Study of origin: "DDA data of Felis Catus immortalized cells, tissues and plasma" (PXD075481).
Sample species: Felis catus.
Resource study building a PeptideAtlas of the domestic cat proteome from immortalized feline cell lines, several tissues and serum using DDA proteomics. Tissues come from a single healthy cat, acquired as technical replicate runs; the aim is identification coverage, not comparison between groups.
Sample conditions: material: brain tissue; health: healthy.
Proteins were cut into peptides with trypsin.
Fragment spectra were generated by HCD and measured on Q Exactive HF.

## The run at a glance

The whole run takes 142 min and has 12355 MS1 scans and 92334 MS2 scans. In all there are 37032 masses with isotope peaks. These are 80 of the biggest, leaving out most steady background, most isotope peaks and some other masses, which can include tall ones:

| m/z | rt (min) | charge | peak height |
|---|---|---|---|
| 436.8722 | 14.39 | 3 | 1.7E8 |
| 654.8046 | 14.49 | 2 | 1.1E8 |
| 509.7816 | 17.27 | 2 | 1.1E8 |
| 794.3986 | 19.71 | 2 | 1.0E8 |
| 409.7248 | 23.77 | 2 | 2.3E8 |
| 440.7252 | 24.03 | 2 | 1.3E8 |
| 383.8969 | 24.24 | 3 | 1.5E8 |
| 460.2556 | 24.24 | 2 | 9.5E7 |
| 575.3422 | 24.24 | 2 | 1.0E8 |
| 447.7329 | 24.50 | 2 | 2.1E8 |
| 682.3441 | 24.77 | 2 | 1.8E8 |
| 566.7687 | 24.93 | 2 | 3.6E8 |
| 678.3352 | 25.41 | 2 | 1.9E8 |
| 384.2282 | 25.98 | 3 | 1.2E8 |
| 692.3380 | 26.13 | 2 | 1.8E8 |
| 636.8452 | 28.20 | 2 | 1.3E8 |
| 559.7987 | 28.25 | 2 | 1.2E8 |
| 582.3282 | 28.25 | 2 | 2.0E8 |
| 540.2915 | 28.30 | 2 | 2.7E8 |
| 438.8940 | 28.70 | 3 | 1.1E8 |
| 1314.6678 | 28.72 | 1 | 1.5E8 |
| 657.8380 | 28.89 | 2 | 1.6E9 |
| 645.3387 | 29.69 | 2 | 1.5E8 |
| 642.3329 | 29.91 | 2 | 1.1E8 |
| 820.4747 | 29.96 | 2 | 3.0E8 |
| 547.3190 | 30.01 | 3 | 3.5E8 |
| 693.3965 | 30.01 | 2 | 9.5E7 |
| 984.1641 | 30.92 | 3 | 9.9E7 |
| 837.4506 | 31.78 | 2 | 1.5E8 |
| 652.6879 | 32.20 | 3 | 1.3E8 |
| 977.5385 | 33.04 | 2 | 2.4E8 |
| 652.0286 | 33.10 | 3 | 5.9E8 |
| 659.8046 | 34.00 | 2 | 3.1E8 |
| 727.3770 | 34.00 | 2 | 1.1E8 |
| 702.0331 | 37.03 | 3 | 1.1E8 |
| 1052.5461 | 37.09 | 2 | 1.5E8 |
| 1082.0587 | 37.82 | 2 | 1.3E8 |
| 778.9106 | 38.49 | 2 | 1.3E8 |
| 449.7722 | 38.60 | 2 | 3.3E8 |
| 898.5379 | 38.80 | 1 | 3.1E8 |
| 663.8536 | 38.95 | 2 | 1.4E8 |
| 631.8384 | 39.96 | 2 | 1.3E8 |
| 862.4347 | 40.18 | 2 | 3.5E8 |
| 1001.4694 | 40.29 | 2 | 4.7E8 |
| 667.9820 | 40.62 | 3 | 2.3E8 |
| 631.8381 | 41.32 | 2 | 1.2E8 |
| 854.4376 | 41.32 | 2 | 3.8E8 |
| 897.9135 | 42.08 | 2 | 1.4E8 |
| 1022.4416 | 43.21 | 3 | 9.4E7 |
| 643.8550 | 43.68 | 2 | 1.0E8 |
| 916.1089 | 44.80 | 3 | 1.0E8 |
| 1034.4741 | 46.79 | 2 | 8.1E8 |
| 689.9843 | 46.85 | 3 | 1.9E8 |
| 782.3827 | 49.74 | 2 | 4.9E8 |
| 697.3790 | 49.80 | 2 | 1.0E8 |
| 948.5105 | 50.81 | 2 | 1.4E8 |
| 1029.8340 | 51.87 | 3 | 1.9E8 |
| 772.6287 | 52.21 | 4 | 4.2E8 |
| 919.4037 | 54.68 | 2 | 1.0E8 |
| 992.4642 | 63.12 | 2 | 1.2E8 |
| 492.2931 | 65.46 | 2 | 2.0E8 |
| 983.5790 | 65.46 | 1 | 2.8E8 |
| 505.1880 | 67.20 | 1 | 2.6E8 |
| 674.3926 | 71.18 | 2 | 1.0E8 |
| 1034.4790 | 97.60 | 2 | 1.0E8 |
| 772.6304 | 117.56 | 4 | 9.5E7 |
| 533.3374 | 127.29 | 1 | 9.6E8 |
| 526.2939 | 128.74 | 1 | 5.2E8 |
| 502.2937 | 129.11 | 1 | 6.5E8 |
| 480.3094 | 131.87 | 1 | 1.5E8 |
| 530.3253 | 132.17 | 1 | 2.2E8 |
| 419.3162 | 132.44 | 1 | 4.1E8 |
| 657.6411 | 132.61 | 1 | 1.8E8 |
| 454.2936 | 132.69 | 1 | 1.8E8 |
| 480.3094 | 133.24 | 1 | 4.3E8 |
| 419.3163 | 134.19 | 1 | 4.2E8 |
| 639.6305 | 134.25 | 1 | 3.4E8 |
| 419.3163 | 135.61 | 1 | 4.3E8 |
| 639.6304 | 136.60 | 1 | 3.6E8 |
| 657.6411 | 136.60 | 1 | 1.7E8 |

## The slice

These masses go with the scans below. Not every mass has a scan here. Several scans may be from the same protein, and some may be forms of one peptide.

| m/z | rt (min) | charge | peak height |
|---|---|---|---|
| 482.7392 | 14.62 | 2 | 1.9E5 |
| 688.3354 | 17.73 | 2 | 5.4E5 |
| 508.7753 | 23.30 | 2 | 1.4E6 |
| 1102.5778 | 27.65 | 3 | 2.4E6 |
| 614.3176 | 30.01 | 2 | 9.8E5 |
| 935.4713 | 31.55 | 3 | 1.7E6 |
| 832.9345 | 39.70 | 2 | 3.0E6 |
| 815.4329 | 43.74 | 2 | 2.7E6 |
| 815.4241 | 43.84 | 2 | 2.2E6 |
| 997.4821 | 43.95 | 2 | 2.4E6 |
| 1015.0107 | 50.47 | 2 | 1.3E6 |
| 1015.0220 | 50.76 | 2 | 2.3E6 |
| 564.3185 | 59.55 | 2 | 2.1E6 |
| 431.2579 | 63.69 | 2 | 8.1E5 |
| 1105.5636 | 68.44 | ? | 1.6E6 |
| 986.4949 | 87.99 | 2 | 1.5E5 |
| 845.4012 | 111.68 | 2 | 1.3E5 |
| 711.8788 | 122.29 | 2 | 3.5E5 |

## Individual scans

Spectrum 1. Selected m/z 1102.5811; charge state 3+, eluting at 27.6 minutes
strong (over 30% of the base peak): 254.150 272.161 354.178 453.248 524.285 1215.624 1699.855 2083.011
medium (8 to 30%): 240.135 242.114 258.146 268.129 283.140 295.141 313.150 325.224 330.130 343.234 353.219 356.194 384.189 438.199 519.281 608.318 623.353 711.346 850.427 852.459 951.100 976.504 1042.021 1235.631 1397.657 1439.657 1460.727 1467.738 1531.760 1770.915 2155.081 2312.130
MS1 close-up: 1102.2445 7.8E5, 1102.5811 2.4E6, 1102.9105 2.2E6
Candidate: LASVPAGGAVAVSAAPGSAAPAAGSTPAAAEEKKDEK isolated at M+1 (90%)
Fragment ions: 254.15 [b3-H2O], 272.16 [b3], 1699.86 [y17], 2083.01 [y22], 453.25 [internal PAGGAV], 354.18 [internal PAGGA], 1215.62 [y11], 353.22 [b4-H2O], 1042.02 [y22++], 1467.74 [y33++], 384.19 [internal PGSAA], 330.13 [internal AEE], 240.14 [internal AAP], 1460.73 [y14], 850.43 [y17++], 283.14 [internal PAGG], 1531.76 [y15], 242.11 [internal PGS], 519.28 [y4], 313.15 [internal APGS], 976.50 [y8], 2312.13 [y25], 258.15 [y2-H2O], 1770.92 [y18], 608.32 [y11++]

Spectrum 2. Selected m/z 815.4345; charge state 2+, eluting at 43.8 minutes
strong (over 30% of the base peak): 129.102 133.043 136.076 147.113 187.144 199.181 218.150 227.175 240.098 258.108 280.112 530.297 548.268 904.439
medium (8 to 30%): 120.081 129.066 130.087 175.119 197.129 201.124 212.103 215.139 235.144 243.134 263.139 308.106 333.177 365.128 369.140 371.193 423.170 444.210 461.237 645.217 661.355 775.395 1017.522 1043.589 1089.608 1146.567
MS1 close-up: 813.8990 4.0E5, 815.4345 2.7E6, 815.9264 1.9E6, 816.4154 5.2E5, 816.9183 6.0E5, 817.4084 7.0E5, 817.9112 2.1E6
Candidate: ILEQEIENLSQDAK (99%)
Fragment ions: 199.18 [a2], 548.27 [y5], 227.18 [b2], 240.10 [internal EQ-H2O], 258.11 [internal EQ], 904.44 [y8], 147.11 [y1], 129.10 [y1-H2O], 218.15 [y2], 215.14 [internal LE-CO], 775.40 [y7], 243.13 [internal LE], 1017.52 [y9], 333.18 [y3], 371.19 [internal LEQ], 661.36 [y6], 1146.57 [y10], 201.12 [y2-NH3], 444.21 [y4-NH3], 130.09 [y1-NH3], 461.24 [y4]

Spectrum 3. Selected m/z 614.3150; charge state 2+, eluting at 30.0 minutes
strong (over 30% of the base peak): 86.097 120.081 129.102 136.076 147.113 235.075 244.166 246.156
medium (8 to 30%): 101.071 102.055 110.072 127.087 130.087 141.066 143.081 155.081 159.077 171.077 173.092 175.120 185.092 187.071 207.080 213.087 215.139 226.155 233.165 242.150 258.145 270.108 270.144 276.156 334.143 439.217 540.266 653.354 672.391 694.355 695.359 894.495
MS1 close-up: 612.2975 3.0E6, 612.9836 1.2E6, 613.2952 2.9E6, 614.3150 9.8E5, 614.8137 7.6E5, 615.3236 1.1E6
Candidate: M[Oxidation]SVLQITYEK (99%)
Fragment ions: 86.10 [imm L/I], 129.10 [y1-H2O], 147.11 [y1], 136.08 [imm Y], 235.08 [b2], 130.09 [y1-NH3], 334.14 [b3], 102.06 [imm E], 540.27 [y4], 101.07 [imm Q], 894.50 [y7], 258.15 [y2-H2O], 207.08 [a2], 439.22 [y3], 653.35 [y5], 270.14 [b3-CH4SO], 171.08 [b2-CH4SO], 276.16 [y2]

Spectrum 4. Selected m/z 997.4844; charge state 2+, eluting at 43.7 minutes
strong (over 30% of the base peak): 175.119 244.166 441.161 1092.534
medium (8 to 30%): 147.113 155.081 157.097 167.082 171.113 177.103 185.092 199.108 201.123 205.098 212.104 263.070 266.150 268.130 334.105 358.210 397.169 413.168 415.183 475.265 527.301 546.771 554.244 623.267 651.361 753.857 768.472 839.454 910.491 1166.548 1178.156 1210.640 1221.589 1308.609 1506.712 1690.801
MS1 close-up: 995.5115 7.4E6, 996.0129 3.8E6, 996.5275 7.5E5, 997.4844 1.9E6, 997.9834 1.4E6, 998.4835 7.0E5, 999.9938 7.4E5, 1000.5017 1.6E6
Candidate: GFVPSPTSEPGGYESLVDR (90%)
Fragment ions: 1092.53 [y10], 175.12 [y1], 205.10 [b2], 1690.80 [y16], 177.10 [a2], 1308.61 [y12], 1506.71 [y14], 212.10 [internal PGG], 415.18 [internal PTSE], 753.86 [y14++], 546.77 [y10++], 1221.59 [y11]

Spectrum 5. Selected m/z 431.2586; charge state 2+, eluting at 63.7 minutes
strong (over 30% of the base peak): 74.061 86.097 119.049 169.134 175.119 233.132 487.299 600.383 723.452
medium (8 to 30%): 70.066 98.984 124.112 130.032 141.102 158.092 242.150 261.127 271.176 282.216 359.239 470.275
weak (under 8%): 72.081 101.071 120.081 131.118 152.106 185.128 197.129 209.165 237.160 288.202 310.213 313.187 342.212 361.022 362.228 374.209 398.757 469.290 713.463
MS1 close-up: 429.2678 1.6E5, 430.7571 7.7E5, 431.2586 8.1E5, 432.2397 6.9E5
Candidate: M[Oxidation]LSPKIR isolated at M+1 (95%)
Fragment ions: 233.13 [a2], 86.10 [imm L/I], 600.38 [y5], 175.12 [y1], 261.13 [b2], 158.09 [y1-NH3], 70.07 [imm P], 271.18 [y2-NH3], 288.20 [y2], 713.46 [y6], 313.19 [internal SPK], 197.13 [b2-CH4SO], 398.76 [prec-CH4SO++]

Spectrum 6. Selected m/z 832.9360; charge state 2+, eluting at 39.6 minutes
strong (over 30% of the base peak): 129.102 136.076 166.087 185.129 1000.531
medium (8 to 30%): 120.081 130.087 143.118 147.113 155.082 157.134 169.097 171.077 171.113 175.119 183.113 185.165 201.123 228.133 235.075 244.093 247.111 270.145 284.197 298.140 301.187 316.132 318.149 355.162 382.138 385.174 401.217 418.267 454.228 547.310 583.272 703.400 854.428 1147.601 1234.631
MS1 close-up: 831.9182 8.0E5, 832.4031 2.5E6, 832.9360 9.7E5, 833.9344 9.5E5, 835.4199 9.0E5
Candidate: IAVM[Oxidation]SFPAEGVESAIK (99%)
Fragment ions: 1000.53 [y10], 185.13 [b2], 129.10 [y1-H2O], 147.11 [y1], 247.11 [internal VM[Oxidation]], 284.20 [b3], 120.08 [imm F], 157.13 [a2], 235.08 [internal M[Oxidation]S], 298.14 [internal PAE], 169.10 [internal PA], 418.27 [y4], 547.31 [y5], 1234.63 [y12], 318.15 [internal AVM[Oxidation]], 703.40 [y7], 171.11 [internal AV], 1147.60 [y11], 583.27 [internal PAEGVE], 130.09 [y1-NH3], 143.12 [internal AV-CO], 355.16 [internal PAEG], 454.23 [internal PAEGV]

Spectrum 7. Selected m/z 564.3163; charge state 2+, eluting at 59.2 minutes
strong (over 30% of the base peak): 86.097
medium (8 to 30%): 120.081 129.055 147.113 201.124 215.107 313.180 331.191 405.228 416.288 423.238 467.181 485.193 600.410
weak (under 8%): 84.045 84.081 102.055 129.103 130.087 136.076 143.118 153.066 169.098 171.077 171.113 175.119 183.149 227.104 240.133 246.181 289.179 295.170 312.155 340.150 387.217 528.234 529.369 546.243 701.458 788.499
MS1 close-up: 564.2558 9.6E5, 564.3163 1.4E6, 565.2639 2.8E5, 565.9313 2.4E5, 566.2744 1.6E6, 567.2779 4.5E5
Candidate: [Gln->pyro-Glu]-QDLSTALGLVK (99%)
Fragment ions: 86.10 [imm L/I], 147.11 [y1], 201.12 [internal LS], 600.41 [y6], 416.29 [y4], 246.18 [y2], 129.10 [y1-H2O], 701.46 [y7], 130.09 [y1-NH3], 529.37 [y5], 84.05 [a1], 340.15 [b3], 84.08 [imm K-NH3], 788.50 [y8], 143.12 [internal LG-CO], 312.16 [a3], 528.23 [b5], 171.11 [internal LG]

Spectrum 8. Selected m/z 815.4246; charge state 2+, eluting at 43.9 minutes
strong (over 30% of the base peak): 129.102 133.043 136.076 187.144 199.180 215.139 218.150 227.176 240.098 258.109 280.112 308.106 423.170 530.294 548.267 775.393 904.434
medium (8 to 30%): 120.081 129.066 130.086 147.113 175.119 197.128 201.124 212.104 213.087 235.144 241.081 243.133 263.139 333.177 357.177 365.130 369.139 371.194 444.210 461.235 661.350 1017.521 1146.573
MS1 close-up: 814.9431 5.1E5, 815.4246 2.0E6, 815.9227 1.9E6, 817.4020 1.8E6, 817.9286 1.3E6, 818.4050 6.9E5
Same precursor as scan 2 and at about the same time. Recurring here: scan 2's y3, y4, y5, y6, y7, y8, y9 and y10.
Candidate: ILEQEIENLSQDAK (99%)
Fragment ions: 199.18 [a2], 227.18 [b2], 548.27 [y5], 904.43 [y8], 218.15 [y2], 129.10 [y1-H2O], 775.39 [y7], 1017.52 [y9], 147.11 [y1], 371.19 [internal LEQ], 130.09 [y1-NH3], 333.18 [y3], 661.35 [y6], 1146.57 [y10], 201.12 [y2-NH3], 461.24 [y4], 357.18 [internal IEN], 444.21 [y4-NH3]

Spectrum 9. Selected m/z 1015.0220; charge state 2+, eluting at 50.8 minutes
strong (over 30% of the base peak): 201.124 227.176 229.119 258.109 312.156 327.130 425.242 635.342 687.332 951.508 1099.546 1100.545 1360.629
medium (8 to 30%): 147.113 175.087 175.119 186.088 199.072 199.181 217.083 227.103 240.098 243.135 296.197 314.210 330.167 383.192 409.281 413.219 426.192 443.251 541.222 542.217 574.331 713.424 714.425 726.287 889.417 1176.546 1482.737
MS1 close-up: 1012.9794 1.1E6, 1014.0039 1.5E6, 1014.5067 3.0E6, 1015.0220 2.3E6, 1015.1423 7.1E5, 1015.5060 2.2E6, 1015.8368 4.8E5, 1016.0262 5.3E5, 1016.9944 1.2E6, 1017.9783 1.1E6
Candidate: LLESLLPSPEGEEPVEYK (85%)
Fragment ions: 1360.63 [y12], 312.16 [internal LES-H2O], 635.34 [y5], 227.18 [b2], 425.24 [b4-H2O], 199.18 [a2], 330.17 [internal LES], 296.20 [internal SLL-H2O], 1176.55 [y10], 443.25 [b4], 147.11 [y1], 314.21 [internal SLL]

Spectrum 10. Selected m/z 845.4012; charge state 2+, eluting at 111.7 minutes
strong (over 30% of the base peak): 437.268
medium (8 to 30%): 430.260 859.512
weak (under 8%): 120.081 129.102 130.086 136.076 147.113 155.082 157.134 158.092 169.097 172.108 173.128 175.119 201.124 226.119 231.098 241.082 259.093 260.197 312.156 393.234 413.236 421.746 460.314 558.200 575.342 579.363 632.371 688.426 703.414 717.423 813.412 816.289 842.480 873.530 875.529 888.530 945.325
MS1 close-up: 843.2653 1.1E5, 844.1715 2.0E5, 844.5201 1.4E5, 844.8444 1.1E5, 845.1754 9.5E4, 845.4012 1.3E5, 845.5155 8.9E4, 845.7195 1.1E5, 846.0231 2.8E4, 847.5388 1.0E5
Candidate: ISDLC[Carbamidomethyl]EM[Oxidation]HIDTVLK (90%)
Fragment ions: 813.41 [prec-CH4SO++], 688.43 [y6], 129.10 [y1-H2O], 575.34 [y5], 147.11 [y1], 201.12 [b2], 260.20 [y2], 130.09 [y1-NH3], 173.13 [a2], 460.31 [y4]

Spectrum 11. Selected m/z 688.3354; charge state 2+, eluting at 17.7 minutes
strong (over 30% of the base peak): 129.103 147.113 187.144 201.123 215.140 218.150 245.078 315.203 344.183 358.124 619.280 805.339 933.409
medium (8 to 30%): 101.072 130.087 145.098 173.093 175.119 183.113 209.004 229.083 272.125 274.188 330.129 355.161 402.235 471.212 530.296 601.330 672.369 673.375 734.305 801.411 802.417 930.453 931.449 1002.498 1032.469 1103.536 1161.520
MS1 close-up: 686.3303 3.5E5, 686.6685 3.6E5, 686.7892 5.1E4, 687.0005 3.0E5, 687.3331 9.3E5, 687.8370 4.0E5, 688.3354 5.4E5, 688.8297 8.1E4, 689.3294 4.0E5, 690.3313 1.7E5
Candidate: TLEVQADGGSNER (99%)
Fragment ions: 187.14 [a2], 215.14 [b2], 619.28 [y6], 933.41 [y9], 344.18 [b3], 805.34 [y8], 734.31 [y7], 1032.47 [y10], 175.12 [y1], 101.07 [imm Q], 1161.52 [y11]

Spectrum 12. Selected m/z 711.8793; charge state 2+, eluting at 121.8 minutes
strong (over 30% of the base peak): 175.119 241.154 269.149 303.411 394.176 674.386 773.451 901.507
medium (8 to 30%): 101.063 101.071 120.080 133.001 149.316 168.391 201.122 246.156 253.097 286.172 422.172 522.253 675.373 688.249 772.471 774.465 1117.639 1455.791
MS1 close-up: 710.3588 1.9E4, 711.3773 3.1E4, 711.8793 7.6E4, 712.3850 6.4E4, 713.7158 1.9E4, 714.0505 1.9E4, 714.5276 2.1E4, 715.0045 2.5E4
Candidate: no confident match

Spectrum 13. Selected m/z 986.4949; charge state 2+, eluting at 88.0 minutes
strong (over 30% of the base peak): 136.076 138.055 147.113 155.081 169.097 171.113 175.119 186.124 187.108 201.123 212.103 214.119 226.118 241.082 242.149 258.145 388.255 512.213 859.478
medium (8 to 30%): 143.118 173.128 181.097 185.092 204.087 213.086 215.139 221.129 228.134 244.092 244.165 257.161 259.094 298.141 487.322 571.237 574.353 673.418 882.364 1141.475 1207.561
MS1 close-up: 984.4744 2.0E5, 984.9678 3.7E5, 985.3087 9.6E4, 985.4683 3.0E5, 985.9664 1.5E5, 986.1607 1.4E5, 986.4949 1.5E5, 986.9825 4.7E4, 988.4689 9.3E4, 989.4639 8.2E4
Candidate: unidentified

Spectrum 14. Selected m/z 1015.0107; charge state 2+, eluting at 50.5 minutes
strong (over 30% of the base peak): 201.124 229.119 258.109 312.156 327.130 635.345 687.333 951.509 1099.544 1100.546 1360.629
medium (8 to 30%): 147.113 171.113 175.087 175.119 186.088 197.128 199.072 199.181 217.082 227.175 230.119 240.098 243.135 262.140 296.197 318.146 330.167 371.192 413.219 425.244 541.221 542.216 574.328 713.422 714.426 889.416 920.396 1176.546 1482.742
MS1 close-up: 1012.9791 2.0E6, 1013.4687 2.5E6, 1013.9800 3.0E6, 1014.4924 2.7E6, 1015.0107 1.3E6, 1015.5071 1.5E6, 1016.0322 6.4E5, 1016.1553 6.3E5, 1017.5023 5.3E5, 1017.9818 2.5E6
The same precursor as scan 9 and at about the same time. Shared peaks include that scan's b2, y1, y5, y10 and y12.
Candidate: LLESLLPSPEGEEPVEYK (90%)
Fragment ions: 1360.63 [y12], 635.35 [y5], 227.18 [b2], 199.18 [a2], 1176.55 [y10], 425.24 [b4-H2O], 147.11 [y1]

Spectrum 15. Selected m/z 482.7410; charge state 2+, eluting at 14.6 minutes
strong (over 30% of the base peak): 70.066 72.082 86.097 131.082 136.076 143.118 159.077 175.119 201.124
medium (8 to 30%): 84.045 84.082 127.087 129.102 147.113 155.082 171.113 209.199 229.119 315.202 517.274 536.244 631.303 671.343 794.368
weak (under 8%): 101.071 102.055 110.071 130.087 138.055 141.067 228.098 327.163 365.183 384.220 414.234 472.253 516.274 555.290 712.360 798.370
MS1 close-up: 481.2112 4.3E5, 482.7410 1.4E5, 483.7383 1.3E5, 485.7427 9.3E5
Candidate: AVYDSNPAK (99%)
Fragment ions: 72.08 [imm V], 143.12 [a2], 201.12 [y2-NH3], 70.07 [imm P], 136.08 [imm Y], 129.10 [y1-H2O], 315.20 [y3], 84.08 [imm K-NH3], 147.11 [y1], 171.11 [b2], 794.37 [y7], 631.30 [y6], 536.24 [b5], 130.09 [y1-NH3], 516.27 [y5]

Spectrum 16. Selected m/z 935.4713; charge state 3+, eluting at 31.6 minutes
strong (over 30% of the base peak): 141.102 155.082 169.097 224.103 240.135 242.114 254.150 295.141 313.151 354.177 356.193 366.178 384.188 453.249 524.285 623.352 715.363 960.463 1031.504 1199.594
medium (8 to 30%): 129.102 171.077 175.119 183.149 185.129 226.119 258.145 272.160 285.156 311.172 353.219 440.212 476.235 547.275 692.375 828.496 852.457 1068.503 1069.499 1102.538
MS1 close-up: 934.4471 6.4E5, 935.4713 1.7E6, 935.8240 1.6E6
Candidate: LASVPAGGAVAVSAAPGSAAPAAGSTPAAAEEK (90%)
Fragment ions: 715.36 [y7], 1199.59 [y13], 240.14 [internal AAP], 254.15 [b3-H2O], 224.10 [internal PGS-H2O], 242.11 [internal PGS], 453.25 [internal PAGGAV], 354.18 [internal PAGGA], 960.46 [y10], 384.19 [internal PGSAA], 313.15 [internal APGS], 1031.50 [y11], 129.10 [y1-H2O], 185.13 [b2], 353.22 [b4-H2O], 272.16 [b3], 311.17 [internal AAPA], 476.24 [y4], 285.16 [internal GGAV], 226.12 [internal PAG], 547.28 [y5], 1102.54 [y12], 440.21 [internal PAAAE], 258.15 [y2-H2O]

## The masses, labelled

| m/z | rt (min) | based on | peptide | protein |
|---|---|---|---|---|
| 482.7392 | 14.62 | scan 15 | AVYDSNPAK | GLTP |
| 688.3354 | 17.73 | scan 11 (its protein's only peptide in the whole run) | TLEVQADGGSNER | NUP50 (rests on one peptide) |
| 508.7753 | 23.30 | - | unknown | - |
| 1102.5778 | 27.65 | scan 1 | LASVPAGGAVAVSAAPGSAAPAAGSTPAAAEEKKDEK isolated at M+1 | RPLP2 |
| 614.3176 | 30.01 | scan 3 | M[Oxidation]SVLQITYEK | EEA1 |
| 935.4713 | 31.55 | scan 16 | LASVPAGGAVAVSAAPGSAAPAAGSTPAAAEEK | RPLP2 |
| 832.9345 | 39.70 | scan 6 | IAVM[Oxidation]SFPAEGVESAIK | GAK |
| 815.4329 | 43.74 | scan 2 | ILEQEIENLSQDAK | EEA1 |
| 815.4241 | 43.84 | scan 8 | ILEQEIENLSQDAK | EEA1 |
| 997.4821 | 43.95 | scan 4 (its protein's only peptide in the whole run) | GFVPSPTSEPGGYESLVDR | VARS1 (rests on one peptide) |
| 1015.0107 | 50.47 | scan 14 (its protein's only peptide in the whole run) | LLESLLPSPEGEEPVEYK | SLC45A1 (rests on one peptide) |
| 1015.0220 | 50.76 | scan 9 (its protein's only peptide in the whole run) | LLESLLPSPEGEEPVEYK | SLC45A1 (rests on one peptide) |
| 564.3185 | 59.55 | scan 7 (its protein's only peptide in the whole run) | [Gln->pyro-Glu]-QDLSTALGLVK | ARHGEF2 (rests on one peptide) |
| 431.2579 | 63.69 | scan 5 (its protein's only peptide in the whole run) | M[Oxidation]LSPKIR isolated at M+1 | ARHGAP22 (rests on one peptide) |
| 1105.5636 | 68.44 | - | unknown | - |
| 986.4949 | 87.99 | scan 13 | unknown | - |
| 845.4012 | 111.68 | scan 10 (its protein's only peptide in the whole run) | ISDLC[Carbamidomethyl]EM[Oxidation]HIDTVLK | DNAH8 (rests on one peptide) |
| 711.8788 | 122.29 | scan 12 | unknown | - |

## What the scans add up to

- Scans 1 and 16: 2 peptides of Large ribosomal subunit protein P2 (RPLP2, A0ABI7W5G5). These scans cover residues 62-98 of its 115 residues.
- Scans 2, 3 and 8: 2 peptides of Early endosome antigen 1 (EEA1, A0ABI7XHW7). These scans cover residues 818-831 and 1021-1030 of its 1418 residues.